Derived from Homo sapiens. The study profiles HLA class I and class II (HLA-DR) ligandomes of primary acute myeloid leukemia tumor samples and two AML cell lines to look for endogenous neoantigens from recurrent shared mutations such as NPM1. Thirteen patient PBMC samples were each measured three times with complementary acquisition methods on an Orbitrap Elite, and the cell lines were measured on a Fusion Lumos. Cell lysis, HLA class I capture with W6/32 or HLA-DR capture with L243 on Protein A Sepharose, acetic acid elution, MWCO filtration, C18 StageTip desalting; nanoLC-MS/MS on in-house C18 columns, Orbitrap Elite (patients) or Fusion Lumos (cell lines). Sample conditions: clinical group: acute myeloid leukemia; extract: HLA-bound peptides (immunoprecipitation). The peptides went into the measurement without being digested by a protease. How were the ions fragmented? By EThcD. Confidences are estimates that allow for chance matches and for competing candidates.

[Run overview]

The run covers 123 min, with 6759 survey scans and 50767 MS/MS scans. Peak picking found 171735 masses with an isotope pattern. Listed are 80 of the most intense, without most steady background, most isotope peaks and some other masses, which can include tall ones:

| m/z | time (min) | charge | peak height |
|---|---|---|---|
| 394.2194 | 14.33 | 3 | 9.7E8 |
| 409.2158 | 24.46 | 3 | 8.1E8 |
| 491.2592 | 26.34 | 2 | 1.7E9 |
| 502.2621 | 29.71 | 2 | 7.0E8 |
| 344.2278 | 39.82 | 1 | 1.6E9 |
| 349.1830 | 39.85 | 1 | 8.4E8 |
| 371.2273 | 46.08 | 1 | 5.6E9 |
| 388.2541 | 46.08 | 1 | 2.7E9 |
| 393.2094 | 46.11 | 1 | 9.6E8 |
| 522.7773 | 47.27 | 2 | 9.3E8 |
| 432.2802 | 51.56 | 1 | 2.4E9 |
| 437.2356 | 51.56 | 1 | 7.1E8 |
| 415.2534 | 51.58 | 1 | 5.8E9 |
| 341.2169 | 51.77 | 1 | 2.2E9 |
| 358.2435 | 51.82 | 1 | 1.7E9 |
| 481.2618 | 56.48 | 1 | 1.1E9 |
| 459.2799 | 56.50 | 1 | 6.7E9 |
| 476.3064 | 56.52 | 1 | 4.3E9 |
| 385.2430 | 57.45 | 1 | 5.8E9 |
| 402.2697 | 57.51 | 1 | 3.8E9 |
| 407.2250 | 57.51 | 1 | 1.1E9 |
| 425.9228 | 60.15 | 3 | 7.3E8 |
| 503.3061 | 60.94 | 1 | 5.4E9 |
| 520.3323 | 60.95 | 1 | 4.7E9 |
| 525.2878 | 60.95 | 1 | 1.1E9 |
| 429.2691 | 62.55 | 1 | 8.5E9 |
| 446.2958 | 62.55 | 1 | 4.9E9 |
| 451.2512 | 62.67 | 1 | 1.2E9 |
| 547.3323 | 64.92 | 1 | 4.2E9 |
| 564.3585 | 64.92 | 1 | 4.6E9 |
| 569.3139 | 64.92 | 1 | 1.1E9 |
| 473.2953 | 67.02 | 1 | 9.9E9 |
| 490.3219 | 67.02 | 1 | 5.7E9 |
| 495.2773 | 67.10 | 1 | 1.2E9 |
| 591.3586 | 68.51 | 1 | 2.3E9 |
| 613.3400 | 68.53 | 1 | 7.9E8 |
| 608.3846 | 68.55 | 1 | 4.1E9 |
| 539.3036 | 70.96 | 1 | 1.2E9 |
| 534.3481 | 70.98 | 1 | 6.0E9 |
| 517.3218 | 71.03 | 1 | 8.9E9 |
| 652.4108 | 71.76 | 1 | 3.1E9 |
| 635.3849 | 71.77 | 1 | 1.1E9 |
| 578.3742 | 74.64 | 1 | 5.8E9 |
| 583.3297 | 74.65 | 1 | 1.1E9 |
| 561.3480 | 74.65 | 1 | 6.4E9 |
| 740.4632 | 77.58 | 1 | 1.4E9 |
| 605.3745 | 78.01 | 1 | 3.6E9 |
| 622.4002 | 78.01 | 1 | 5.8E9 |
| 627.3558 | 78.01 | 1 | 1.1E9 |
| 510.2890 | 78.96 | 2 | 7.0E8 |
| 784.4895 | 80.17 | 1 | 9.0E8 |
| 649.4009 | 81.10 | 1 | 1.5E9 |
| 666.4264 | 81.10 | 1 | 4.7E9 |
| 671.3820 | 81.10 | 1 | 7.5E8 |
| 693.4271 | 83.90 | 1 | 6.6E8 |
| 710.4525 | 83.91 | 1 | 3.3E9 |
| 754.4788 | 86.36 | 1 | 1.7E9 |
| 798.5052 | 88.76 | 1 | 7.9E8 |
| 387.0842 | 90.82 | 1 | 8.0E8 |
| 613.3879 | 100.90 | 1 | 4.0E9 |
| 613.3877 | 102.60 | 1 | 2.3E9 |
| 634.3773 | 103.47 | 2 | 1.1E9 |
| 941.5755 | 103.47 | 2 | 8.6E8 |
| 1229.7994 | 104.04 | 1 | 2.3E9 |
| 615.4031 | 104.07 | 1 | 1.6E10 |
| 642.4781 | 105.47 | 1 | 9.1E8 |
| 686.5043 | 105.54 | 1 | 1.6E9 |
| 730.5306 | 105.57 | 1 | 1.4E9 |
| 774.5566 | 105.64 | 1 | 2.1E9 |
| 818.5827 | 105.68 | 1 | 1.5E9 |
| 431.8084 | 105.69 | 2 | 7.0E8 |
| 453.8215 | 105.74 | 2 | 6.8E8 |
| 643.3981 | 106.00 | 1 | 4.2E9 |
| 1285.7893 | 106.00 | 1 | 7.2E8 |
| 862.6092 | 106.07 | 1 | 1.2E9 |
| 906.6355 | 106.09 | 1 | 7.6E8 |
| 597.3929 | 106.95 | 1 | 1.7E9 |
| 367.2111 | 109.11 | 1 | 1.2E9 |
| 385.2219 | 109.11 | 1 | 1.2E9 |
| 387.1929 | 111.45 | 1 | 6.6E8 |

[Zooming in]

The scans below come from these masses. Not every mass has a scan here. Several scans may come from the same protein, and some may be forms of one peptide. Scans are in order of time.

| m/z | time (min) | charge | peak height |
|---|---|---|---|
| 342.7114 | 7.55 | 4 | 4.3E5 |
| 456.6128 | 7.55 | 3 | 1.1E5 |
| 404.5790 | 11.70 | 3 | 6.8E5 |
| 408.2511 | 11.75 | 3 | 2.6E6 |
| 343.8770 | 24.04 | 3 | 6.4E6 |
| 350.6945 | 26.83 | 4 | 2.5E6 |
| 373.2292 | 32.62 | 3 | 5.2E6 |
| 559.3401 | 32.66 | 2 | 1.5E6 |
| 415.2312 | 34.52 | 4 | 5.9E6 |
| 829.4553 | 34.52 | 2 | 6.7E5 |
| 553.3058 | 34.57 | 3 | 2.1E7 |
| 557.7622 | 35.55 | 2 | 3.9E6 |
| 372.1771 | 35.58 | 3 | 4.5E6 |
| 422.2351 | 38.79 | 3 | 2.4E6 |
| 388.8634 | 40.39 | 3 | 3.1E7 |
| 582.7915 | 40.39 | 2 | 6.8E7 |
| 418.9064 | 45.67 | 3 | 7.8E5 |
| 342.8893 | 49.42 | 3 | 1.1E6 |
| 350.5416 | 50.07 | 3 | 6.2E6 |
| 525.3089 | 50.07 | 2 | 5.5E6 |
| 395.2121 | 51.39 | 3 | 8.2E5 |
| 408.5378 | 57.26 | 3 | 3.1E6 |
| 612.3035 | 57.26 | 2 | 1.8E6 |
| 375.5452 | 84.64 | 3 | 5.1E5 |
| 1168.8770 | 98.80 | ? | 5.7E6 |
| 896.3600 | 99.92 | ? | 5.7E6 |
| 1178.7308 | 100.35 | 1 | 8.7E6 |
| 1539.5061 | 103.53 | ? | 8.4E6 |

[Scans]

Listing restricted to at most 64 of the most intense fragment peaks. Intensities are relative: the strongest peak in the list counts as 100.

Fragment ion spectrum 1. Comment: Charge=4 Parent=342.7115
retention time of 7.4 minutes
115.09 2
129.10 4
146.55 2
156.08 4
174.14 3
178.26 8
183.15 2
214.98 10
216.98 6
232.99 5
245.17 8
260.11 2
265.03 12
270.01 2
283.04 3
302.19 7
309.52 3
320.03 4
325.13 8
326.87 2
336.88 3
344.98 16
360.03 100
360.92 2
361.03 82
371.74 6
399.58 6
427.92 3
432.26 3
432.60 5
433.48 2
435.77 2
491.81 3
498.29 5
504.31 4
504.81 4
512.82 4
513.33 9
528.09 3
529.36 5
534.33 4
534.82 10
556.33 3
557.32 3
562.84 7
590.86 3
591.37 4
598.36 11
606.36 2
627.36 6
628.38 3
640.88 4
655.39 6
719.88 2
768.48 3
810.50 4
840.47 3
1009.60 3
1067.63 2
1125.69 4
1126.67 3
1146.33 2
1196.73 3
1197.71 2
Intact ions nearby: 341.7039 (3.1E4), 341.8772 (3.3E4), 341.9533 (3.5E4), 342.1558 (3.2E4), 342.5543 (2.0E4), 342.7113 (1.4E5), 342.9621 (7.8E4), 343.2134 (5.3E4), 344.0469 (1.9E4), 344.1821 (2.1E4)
Sequence: RAGKVRGQTPKVA
Confidence: secure, 99%
Source protein: Ubiquitin-like FUBI-ribosomal protein eS30 fusion protein (FAU, P62861)
Matched peaks:
m/z 174.14: c1
m/z 245.17: c2
m/z 302.19: c3
m/z 371.74: c7^2
m/z 399.58: c11^3
m/z 432.60: c12^3
m/z 435.77: c8^2
m/z 498.29: y5-17
m/z 529.36: c5
m/z 534.33: z10^2
m/z 534.82: c10^2
m/z 562.84: z11^2
m/z 598.36: z12^2
m/z 606.36: y12^2
m/z 627.36: z6
m/z 840.47: z8
m/z 1067.63: z10
m/z 1196.73: c11

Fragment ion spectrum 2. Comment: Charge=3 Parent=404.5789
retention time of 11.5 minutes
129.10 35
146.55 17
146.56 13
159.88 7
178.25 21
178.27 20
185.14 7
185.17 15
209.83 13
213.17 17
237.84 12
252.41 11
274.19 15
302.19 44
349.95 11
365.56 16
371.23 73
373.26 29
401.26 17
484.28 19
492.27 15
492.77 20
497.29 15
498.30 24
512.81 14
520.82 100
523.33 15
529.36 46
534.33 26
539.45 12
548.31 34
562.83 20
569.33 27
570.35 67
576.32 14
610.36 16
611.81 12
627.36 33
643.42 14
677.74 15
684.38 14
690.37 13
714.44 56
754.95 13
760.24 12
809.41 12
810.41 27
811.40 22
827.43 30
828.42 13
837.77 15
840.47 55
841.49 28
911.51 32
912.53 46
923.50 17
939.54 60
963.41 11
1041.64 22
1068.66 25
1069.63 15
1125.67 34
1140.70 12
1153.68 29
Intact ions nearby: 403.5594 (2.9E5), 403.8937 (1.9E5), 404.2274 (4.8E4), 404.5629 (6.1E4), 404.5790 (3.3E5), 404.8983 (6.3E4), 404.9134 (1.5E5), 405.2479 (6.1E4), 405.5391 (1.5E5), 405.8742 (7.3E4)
Against scan 1, this peptide measures about 156.10 Da lighter. Recurring here: that scan's z6, z8, z10^2 and z11^2. Moved by the same mass: that scan's c5 to 373.26 (c4 here).
Sequence: AGKVRGQTPKVA
Confidence: secure, 99%
Source protein: Ubiquitin-like FUBI-ribosomal protein eS30 fusion protein (FAU, P62861)
Matched peaks:
m/z 274.19: c3
m/z 373.26: c4
m/z 498.30: y5-17
m/z 520.82: c10^2
m/z 529.36: c5
m/z 534.33: z10^2
m/z 562.83: z11^2
m/z 570.35: c11^2
m/z 627.36: z6
m/z 684.38: z7
m/z 714.44: c7
m/z 840.47: z8
m/z 841.49: z8+1
m/z 912.53: c9
m/z 939.54: z9
m/z 1125.67: z11+1
m/z 1140.70: y11

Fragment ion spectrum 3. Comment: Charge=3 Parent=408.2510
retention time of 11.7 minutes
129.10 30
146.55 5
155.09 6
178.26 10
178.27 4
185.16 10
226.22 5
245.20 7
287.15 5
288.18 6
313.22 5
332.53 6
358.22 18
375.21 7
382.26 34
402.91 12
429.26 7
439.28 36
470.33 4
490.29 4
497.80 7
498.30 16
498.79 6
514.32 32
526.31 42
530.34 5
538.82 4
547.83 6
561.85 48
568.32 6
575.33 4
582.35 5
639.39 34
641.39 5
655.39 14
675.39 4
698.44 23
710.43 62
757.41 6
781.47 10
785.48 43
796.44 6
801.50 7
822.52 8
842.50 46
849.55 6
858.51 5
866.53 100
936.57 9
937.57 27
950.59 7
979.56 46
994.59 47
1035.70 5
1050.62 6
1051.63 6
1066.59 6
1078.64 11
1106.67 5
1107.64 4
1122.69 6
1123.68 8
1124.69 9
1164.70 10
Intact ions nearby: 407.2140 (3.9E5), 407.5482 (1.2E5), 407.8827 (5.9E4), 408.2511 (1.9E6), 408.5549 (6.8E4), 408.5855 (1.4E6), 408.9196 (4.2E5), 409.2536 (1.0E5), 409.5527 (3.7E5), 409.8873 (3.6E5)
Sequence: KVHGSLARAGKV
Confidence: secure, 99%
Source protein: Ubiquitin-like FUBI-ribosomal protein eS30 fusion protein (FAU, P62861)
Matched peaks:
m/z 245.20: c2
m/z 332.53: y10^3
m/z 358.22: z4
m/z 382.26: c3
m/z 439.28: c4
m/z 497.80: c10^2
m/z 498.30: y10^2
m/z 514.32: z5
m/z 526.31: c5
m/z 530.34: y5
m/z 538.82: y11-18^2
m/z 547.83: y11^2
m/z 561.85: c11^2
m/z 639.39: c6
m/z 698.44: z7
m/z 710.43: c7
m/z 785.48: z8
m/z 801.50: y8
m/z 842.50: z9
m/z 858.51: y9
m/z 866.53: c8
m/z 936.57: c9-1
m/z 937.57: c9
m/z 979.56: z10
m/z 994.59: c10
m/z 1078.64: z11
m/z 1122.69: c11

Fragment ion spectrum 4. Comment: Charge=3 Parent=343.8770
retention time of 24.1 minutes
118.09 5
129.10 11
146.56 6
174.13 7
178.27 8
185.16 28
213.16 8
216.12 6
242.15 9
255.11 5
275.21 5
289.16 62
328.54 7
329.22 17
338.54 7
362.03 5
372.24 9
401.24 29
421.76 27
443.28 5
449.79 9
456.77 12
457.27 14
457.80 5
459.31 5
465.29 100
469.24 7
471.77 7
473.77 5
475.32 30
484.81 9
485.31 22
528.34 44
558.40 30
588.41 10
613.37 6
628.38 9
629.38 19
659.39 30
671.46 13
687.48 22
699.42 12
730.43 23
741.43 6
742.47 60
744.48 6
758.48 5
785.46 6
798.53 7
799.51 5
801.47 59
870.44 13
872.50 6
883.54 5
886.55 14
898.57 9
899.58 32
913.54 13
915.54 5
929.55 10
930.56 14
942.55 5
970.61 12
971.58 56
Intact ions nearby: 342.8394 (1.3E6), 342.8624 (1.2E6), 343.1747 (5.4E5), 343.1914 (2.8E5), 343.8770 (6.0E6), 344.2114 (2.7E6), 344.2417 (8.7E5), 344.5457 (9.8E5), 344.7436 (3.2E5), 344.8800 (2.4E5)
Sequence: DRLTRAAKV
Confidence: secure, 99%
Source protein: Large ribosomal subunit protein uL5 (RPL11, P62913)
Matched peaks:
m/z 118.09: y1
m/z 255.11: b2-17
m/z 289.16: c2
m/z 372.24: z4
m/z 401.24: c7^2
m/z 449.79: z8^2
m/z 456.77: b8^2
m/z 457.80: y8^2
m/z 465.29: c8^2
m/z 469.24: b4-17
m/z 528.34: z5
m/z 628.38: y6-17
m/z 629.38: z6
m/z 659.39: c5
m/z 730.43: c6
m/z 742.47: z7
m/z 801.47: c7
m/z 898.57: z8
m/z 899.58: z8+1

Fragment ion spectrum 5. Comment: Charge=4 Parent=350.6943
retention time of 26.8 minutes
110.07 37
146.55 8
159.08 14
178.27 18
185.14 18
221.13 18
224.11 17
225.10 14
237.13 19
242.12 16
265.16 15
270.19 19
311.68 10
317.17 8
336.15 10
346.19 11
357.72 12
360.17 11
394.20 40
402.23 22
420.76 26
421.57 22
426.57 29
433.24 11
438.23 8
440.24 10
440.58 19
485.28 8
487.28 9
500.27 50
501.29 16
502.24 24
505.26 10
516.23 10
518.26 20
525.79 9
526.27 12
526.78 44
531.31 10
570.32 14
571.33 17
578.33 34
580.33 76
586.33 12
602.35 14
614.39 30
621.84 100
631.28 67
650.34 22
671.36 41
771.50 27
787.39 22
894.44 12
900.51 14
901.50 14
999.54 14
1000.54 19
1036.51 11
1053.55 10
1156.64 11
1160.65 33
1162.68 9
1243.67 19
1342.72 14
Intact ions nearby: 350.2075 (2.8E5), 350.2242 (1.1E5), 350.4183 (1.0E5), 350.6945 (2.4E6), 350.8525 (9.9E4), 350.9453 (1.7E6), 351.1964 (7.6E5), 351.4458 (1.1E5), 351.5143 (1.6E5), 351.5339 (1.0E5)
Sequence: HSYPERLVRSR
Confidence: secure, 99%
Source protein: GTPase-activating protein and VPS9 domain-containing protein 1 (GAPVD1, Q14C86)
Matched peaks:
m/z 110.07: Imm-H
m/z 225.10: b2
m/z 242.12: c2
m/z 270.19: int(RL)
m/z 346.19: parent-18^4
m/z 360.17: a3
m/z 394.20: c6^2
m/z 402.23: z3
m/z 421.57: y10^3
m/z 500.27: c8^2
m/z 502.24: c4
m/z 578.33: c9^2
m/z 580.33: z9^2
m/z 614.39: z5
m/z 621.84: c10^2
m/z 631.28: c5
m/z 771.50: z6+1
m/z 787.39: c6
m/z 999.54: c8
m/z 1160.65: z9+1

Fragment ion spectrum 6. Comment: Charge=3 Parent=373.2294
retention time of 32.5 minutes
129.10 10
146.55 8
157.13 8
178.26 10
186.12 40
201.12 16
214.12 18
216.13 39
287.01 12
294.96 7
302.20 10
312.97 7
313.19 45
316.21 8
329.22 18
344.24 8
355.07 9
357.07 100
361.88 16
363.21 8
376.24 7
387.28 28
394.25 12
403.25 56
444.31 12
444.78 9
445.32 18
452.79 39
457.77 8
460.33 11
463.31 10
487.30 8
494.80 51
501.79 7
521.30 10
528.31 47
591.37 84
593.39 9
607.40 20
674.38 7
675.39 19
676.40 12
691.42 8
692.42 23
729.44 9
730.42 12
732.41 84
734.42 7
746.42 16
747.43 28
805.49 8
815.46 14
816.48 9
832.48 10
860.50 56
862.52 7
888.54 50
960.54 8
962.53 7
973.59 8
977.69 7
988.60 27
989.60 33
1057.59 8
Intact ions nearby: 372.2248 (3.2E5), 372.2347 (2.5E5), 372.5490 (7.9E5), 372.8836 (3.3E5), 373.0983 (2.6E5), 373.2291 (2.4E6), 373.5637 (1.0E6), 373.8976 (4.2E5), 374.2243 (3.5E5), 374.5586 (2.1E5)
Sequence: NVVPTFGKKK
Confidence: secure, 99%
Source protein: Ubiquitin-like FUBI-ribosomal protein eS30 fusion protein (FAU, P62861)
Matched peaks:
m/z 129.10: y1-18
m/z 186.12: a2
m/z 214.12: b2
m/z 313.19: b3
m/z 387.28: z3
m/z 394.25: y7-18^2
m/z 403.25: y7^2
m/z 444.31: z4
m/z 444.78: z8^2
m/z 445.32: z4+1
m/z 452.79: y8^2
m/z 460.33: y4
m/z 494.80: c9^2
m/z 528.31: c5
m/z 591.37: z5
m/z 607.40: y5
m/z 674.38: c6-1
m/z 675.39: c6
m/z 691.42: y6-17
m/z 692.42: z6
m/z 732.41: c7
m/z 805.49: y7
m/z 860.50: c8
m/z 888.54: z8
m/z 988.60: c9
m/z 989.60: c9 iso1

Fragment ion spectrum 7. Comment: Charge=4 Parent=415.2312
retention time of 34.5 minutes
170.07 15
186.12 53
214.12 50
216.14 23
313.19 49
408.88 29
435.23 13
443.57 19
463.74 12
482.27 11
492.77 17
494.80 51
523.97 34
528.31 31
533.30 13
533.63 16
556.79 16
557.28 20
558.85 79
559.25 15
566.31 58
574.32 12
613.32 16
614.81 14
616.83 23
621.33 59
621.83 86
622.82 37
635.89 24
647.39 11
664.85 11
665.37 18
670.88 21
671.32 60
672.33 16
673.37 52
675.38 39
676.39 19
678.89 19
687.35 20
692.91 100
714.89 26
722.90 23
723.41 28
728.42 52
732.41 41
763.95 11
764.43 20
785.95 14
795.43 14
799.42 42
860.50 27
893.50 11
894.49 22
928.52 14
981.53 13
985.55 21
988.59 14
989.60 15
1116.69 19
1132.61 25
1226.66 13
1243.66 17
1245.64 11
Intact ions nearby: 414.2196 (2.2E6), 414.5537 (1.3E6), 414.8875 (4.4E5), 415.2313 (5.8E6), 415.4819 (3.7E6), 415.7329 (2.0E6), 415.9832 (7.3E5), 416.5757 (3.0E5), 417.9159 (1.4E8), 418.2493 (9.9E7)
Relative to scan 6, this peptide measures about 540.23 Da heavier. The peaks in common include that scan's b2, b3, c5, c6, c7, c8, c9 and c9^2. Moved by the same mass, divided by the ion's charge: scan 6's y7^2 to 673.37 (y13^2 here), y8^2 to 722.90 (y14^2 here), z8^2 to 714.89 (z14^2 here).
Sequence: NVVPTFGKKKGPNANS
Confidence: secure, 99%
Source protein: Ubiquitin-like FUBI-ribosomal protein eS30 fusion protein (FAU, P62861)
Matched peaks:
m/z 186.12: a2
m/z 214.12: b2
m/z 313.19: b3
m/z 482.27: y14^3
m/z 492.77: z10^2
m/z 494.80: c9^2
m/z 523.97: c15^3
m/z 528.31: c5
m/z 558.85: c10^2
m/z 559.25: y6
m/z 566.31: z11^2
m/z 574.32: y11^2
m/z 616.83: z12^2
m/z 635.89: c12^2
m/z 664.85: y13-17^2
m/z 671.32: z7
m/z 672.33: z7+1
m/z 673.37: y13^2
m/z 675.38: c6
m/z 687.35: y7
m/z 692.91: c13^2
m/z 714.89: z14^2
m/z 722.90: y14^2
m/z 723.41: y14^2 iso1
m/z 728.42: c14^2
m/z 732.41: c7
m/z 764.43: z15^2
m/z 799.42: z8
m/z 860.50: c8
m/z 928.52: z9+1
m/z 985.55: z10+1
m/z 988.59: c9
m/z 1116.69: c10
m/z 1132.61: z11+1

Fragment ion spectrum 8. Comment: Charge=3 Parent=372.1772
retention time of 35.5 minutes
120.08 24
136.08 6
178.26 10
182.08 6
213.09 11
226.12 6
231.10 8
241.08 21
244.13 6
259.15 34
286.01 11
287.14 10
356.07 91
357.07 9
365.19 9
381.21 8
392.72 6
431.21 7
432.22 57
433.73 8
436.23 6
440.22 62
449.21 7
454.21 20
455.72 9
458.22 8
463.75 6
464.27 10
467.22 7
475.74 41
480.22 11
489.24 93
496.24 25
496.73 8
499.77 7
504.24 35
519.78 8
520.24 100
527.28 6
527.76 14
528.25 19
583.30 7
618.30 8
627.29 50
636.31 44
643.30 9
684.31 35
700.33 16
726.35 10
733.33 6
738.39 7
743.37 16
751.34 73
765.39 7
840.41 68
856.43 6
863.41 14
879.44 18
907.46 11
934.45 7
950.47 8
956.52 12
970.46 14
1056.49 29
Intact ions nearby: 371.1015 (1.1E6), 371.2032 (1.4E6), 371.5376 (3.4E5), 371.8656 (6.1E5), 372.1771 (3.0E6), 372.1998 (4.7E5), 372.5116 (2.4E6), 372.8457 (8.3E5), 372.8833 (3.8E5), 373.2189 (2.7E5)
Sequence: EERGFDKAY
Confidence: secure, 99%
Source protein: Barrier-to-autointegration factor (BANF1, O75531)
Matched peaks:
m/z 120.08: Imm-F
m/z 136.08: Imm-Y
m/z 182.08: y1
m/z 231.10: a2
m/z 241.08: b2-18
m/z 244.13: int(DK)
m/z 365.19: z3
m/z 381.21: y3
m/z 431.21: c3-1
m/z 432.22: c3
m/z 440.22: c7^2
m/z 454.21: b4-18
m/z 458.22: b8-18^2
m/z 467.22: b8^2
m/z 475.74: c8^2
m/z 480.22: z4
m/z 489.24: c4
m/z 496.24: y4
m/z 627.29: z5
m/z 636.31: c5
m/z 643.30: y5
m/z 684.31: z6
m/z 700.33: y6
m/z 751.34: c6
m/z 840.41: z7
m/z 856.43: y7
m/z 879.44: c7
m/z 950.47: c8
m/z 970.46: z8+1

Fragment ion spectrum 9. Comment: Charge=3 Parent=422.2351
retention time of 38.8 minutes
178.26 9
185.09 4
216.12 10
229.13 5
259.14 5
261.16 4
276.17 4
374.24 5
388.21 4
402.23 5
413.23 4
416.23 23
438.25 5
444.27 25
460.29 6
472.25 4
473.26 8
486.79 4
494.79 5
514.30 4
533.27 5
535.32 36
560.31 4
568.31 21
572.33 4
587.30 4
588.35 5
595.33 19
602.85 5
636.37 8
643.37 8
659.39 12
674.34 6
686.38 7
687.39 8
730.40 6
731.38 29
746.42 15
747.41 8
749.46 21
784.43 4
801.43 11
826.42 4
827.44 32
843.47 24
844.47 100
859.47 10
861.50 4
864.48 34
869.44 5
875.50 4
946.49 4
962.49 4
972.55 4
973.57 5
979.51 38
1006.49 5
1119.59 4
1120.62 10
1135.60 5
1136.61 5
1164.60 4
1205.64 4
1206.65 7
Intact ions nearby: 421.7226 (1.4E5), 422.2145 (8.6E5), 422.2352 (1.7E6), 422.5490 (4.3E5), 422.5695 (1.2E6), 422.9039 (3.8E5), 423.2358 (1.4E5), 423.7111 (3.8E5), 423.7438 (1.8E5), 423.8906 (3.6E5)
Sequence: EFIKTIDDRK
Confidence: secure, 99%
Source protein: GTPase-activating protein and VPS9 domain-containing protein 1 (GAPVD1, Q14C86)
Matched peaks:
m/z 402.23: z3
m/z 416.23: parent-18^3
m/z 438.25: y7^2
m/z 486.79: z8^2
m/z 494.79: y8^2
m/z 533.27: y4
m/z 535.32: c4
m/z 560.31: z9^2
m/z 568.31: c9^2
m/z 636.37: c5
m/z 731.38: z6
m/z 747.41: y6
m/z 749.46: c6
m/z 859.47: z7
m/z 864.48: c7
m/z 875.50: y7
m/z 962.49: b8
m/z 972.55: z8
m/z 973.57: z8+1
m/z 979.51: c8
m/z 1135.60: c9
m/z 1136.61: c9 iso1

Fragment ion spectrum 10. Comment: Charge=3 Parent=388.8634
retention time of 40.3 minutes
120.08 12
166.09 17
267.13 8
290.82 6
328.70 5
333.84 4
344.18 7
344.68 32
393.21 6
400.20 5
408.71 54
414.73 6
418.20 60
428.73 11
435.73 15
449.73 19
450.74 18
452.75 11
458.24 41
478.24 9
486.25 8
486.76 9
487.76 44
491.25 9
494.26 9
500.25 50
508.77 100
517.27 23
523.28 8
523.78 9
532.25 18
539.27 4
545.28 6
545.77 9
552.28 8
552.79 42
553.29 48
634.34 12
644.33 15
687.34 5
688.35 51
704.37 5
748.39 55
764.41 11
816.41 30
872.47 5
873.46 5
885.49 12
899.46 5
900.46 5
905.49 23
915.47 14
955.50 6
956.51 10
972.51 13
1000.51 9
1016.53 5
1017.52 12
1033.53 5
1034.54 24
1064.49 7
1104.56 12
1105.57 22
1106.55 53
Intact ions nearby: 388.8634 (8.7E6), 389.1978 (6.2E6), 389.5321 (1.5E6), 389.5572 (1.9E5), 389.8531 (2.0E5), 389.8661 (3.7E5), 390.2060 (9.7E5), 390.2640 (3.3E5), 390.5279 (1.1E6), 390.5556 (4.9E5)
Sequence: DERNRQVTF
Confidence: secure, 99%
Source protein: Myocyte-specific enhancer factor 2C (MEF2C, Q06413) (or a close relative)
Matched peaks:
m/z 120.08: Imm-F
m/z 166.09: y1
m/z 267.13: y2
m/z 344.68: c5^2
m/z 400.20: b6^2
m/z 408.71: c6^2
m/z 418.20: c3
m/z 449.73: b7^2
m/z 452.75: z7^2
m/z 458.24: c7^2
m/z 478.24: z4
m/z 491.25: b8-18^2
m/z 494.26: y4
m/z 500.25: b8^2
m/z 508.77: c8^2
m/z 517.27: z8^2
m/z 532.25: c4
m/z 634.34: z5
m/z 687.34: c5-1
m/z 688.35: c5
m/z 748.39: z6
m/z 764.41: y6
m/z 816.41: c6
m/z 905.49: z7+1
m/z 915.47: c7
m/z 1016.53: c8
m/z 1033.53: z8
m/z 1034.54: z8+1

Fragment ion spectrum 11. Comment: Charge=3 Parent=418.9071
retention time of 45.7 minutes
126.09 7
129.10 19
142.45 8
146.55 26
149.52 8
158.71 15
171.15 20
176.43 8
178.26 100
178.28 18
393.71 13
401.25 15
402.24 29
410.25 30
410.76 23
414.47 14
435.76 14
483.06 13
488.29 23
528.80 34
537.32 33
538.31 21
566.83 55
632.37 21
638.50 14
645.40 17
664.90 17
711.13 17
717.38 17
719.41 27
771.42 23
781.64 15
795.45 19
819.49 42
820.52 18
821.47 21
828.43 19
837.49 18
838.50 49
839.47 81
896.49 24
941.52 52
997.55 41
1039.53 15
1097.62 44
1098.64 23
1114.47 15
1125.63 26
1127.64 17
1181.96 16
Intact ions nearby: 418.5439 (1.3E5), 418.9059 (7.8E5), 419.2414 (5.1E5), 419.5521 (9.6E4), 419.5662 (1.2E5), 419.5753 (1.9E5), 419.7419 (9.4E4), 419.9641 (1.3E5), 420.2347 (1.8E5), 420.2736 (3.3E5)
Sequence: YTVRSFGIRR
Confidence: secure, 99%
Source protein: Large ribosomal subunit protein uL5 (RPL11, P62913)
Matched peaks:
m/z 537.32: c4
m/z 538.31: z9^2
m/z 632.37: z5
m/z 719.41: z6
m/z 771.42: c6
m/z 828.43: c7
m/z 941.52: c8
m/z 1097.62: c9

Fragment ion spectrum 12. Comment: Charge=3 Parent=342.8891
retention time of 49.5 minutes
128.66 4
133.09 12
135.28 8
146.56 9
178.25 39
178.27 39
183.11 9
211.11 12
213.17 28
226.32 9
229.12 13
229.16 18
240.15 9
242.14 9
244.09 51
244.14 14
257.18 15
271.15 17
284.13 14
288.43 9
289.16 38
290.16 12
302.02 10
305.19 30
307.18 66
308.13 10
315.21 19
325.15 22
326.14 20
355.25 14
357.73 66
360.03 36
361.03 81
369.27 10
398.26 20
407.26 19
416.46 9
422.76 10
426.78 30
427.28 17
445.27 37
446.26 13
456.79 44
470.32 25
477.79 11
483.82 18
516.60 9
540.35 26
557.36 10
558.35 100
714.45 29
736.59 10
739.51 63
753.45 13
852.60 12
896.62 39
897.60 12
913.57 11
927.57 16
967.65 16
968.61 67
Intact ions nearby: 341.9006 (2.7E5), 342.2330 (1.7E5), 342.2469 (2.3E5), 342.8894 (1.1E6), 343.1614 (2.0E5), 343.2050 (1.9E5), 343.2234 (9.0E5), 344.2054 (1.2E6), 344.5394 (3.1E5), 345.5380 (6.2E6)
Sequence: DRRLRVVL
Confidence: secure, 99%
Source protein: Extracellular serine/threonine protein kinase FAM20C (FAM20C, Q8IXL6)
Matched peaks:
m/z 244.14: a2
m/z 289.16: c2
m/z 357.73: c5^2
m/z 407.26: c6^2
m/z 445.27: c3
m/z 456.79: c7^2
m/z 470.32: z4
m/z 558.35: c4
m/z 714.45: c5
m/z 739.51: z6
m/z 896.62: z7+1

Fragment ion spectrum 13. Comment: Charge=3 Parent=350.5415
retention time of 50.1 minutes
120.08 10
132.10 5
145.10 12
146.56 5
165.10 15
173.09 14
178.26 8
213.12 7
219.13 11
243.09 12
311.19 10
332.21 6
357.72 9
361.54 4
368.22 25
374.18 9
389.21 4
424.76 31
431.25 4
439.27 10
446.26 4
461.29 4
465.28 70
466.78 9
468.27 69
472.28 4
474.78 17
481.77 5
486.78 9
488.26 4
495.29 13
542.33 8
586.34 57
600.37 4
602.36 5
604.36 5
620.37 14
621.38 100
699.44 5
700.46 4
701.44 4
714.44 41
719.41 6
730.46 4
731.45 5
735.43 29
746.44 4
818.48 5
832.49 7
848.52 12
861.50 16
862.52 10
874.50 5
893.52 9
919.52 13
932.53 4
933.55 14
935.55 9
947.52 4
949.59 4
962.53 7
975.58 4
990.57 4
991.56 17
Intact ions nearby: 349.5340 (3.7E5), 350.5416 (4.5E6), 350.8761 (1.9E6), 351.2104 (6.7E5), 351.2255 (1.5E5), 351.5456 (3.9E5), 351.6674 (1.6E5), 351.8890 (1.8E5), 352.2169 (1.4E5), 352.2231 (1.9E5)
Sequence: TAFKRNLSL
Confidence: secure, 99%
Source protein: Centrosomal protein 15 (CEP15, Q9HBI5)
Matched peaks:
m/z 120.08: Imm-F
m/z 132.10: y1
m/z 145.10: a2
m/z 173.09: b2
m/z 219.13: y2
m/z 311.19: c5^2
m/z 332.21: y3
m/z 357.72: z6^2
m/z 368.22: c6^2
m/z 424.76: c7^2
m/z 431.25: z7^2
m/z 439.27: y7^2
m/z 446.26: y4
m/z 465.28: c4
m/z 466.78: z8^2
m/z 468.27: c8^2
m/z 474.78: y8^2
m/z 586.34: z5
m/z 602.36: y5
m/z 604.36: b5
m/z 620.37: c5-1
m/z 621.38: c5
m/z 714.44: z6
m/z 730.46: y6
m/z 735.43: c6
m/z 848.52: c7
m/z 861.50: z7
m/z 862.52: z7+1
m/z 932.53: z8
m/z 933.55: z8+1
m/z 935.55: c8

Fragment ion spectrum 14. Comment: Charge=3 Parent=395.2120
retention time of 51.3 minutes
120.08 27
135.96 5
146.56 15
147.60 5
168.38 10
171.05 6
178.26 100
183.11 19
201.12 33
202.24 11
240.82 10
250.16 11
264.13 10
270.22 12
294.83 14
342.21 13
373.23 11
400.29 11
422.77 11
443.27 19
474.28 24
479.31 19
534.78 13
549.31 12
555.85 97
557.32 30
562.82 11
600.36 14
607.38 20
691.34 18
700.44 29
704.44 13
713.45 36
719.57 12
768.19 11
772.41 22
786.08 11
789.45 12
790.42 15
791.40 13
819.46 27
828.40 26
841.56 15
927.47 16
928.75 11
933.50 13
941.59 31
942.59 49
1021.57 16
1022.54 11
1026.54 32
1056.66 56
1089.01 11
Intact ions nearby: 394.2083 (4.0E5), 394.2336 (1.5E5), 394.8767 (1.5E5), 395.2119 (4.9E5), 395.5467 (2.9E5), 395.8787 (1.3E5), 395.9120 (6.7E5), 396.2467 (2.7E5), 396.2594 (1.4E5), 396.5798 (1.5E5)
Sequence: FSNDIPHVVR
Confidence: secure, 99%
Source protein: WD repeat-containing protein 36 (WDR36, Q8NI36)
Matched peaks:
m/z 120.08: Imm-F
m/z 607.38: y5
m/z 691.34: c6
m/z 704.44: z6
m/z 819.46: z7
m/z 828.40: c7
m/z 927.47: c8
m/z 933.50: z8
m/z 1026.54: c9

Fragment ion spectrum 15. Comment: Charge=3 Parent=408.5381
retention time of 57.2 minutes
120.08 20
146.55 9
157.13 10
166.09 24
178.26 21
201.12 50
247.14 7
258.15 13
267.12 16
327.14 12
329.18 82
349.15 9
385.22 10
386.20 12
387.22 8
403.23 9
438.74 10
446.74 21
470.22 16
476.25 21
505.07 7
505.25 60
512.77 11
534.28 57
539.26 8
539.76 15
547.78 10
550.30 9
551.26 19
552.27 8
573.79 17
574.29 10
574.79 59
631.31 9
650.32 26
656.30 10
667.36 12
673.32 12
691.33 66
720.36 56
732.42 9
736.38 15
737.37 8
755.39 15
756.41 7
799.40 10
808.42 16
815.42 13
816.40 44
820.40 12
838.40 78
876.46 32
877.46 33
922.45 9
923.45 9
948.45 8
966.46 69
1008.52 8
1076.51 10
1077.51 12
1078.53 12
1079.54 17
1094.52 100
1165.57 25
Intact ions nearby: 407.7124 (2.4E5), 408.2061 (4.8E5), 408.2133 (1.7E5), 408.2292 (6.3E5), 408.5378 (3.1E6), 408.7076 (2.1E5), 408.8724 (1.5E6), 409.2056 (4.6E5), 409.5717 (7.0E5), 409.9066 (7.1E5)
Sequence: EAMRWFQQK
Confidence: secure, 99%
Source protein: Large ribosomal subunit protein uL5 (RPL11, P62913)
Matched peaks:
m/z 120.08: Imm-F
m/z 258.15: y2-17
m/z 349.15: c3
m/z 385.22: y3-18
m/z 386.20: y3-17
m/z 387.22: z3
m/z 403.23: y3
m/z 438.74: z6^2
m/z 446.74: y6^2
m/z 470.22: b4-18
m/z 505.25: c4
m/z 534.28: z4
m/z 539.26: y8-17^2
m/z 547.78: y8^2
m/z 550.30: y4
m/z 656.30: b5-18
m/z 691.33: c5
m/z 720.36: z5
m/z 736.38: y5
m/z 838.40: c6
m/z 876.46: z6
m/z 877.46: z6 iso1
m/z 966.46: c7
m/z 1078.53: z8
m/z 1094.52: c8

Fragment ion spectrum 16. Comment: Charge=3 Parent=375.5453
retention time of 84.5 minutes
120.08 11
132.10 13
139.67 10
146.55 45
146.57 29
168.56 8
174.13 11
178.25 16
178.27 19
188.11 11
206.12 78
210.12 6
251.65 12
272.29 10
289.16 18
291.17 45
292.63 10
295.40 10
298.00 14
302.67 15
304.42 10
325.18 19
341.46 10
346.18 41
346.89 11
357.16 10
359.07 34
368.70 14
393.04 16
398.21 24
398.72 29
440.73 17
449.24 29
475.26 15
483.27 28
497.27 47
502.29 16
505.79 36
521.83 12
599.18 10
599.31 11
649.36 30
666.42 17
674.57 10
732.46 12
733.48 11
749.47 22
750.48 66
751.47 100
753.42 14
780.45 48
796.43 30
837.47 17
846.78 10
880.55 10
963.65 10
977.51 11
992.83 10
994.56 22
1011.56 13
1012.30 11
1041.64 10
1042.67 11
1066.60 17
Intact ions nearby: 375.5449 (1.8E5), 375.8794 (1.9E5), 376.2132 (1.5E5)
Sequence: DRGRFFTIL
Confidence: secure, 99%
Source protein: Transmembrane protein 223 (TMEM223, A0PJW6)
Matched peaks:
m/z 120.08: Imm-F
m/z 132.10: y1
m/z 251.65: c4^2
m/z 289.16: c2
m/z 325.18: c5^2
m/z 346.18: c3
m/z 398.72: c6^2
m/z 440.73: b7^2
m/z 449.24: c7^2
m/z 497.27: b8^2
m/z 502.29: c4
m/z 505.79: c8^2
m/z 649.36: c5
m/z 780.45: z6
m/z 796.43: c6
m/z 837.47: z7

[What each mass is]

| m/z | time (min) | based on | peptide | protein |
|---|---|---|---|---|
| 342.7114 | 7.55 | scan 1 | RAGKVRGQTPKVA | FAU |
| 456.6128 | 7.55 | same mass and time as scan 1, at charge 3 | RAGKVRGQTPKVA | FAU |
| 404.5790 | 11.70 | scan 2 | AGKVRGQTPKVA | FAU |
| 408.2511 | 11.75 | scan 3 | KVHGSLARAGKV | FAU |
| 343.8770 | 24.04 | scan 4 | DRLTRAAKV | RPL11 |
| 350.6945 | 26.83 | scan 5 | HSYPERLVRSR | GAPVD1 |
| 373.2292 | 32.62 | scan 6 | NVVPTFGKKK | FAU |
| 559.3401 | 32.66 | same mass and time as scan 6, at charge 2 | NVVPTFGKKK | FAU |
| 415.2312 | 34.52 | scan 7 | NVVPTFGKKKGPNANS | FAU |
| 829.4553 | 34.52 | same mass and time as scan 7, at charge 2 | NVVPTFGKKKGPNANS | FAU |
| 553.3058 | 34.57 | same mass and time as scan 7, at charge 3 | NVVPTFGKKKGPNANS | FAU |
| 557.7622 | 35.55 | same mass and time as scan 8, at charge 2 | EERGFDKAY | BANF1 |
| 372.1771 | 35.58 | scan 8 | EERGFDKAY | BANF1 |
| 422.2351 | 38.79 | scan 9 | EFIKTIDDRK | GAPVD1 |
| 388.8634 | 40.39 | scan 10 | DERNRQVTF | MEF2C (or a close relative) |
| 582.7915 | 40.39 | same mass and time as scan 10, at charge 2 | DERNRQVTF | MEF2C (or a close relative) |
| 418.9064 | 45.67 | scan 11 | YTVRSFGIRR | RPL11 |
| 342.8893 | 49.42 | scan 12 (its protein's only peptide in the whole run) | DRRLRVVL | FAM20C (rests on one peptide) |
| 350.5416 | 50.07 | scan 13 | TAFKRNLSL | CEP15 |
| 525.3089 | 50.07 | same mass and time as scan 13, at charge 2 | TAFKRNLSL | CEP15 |
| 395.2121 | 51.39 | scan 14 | FSNDIPHVVR | WDR36 |
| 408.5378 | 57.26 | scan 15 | EAMRWFQQK | RPL11 |
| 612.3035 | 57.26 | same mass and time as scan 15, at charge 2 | EAMRWFQQK | RPL11 |
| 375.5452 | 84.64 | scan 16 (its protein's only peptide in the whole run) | DRGRFFTIL | TMEM223 (rests on one peptide) |
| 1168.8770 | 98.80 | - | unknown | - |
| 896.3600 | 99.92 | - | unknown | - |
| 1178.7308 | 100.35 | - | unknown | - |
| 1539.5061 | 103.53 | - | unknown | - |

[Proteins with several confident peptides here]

- Scans 1, 2, 3, 6 and 7: 5 peptides of Ubiquitin-like FUBI-ribosomal protein eS30 fusion protein (FAU, P62861). These scans cover residues 75-94 and 118-133 of its 133 residues.
- Scans 4, 11 and 15: 3 peptides of Large ribosomal subunit protein uL5 (RPL11, P62913). These scans cover residues 31-39, 55-64 and 161-169 of its 178 residues.
- Scans 5 and 9: 2 peptides of GTPase-activating protein and VPS9 domain-containing protein 1 (GAPVD1, Q14C86). These scans cover residues 891-901 and 1469-1478 of its 1478 residues.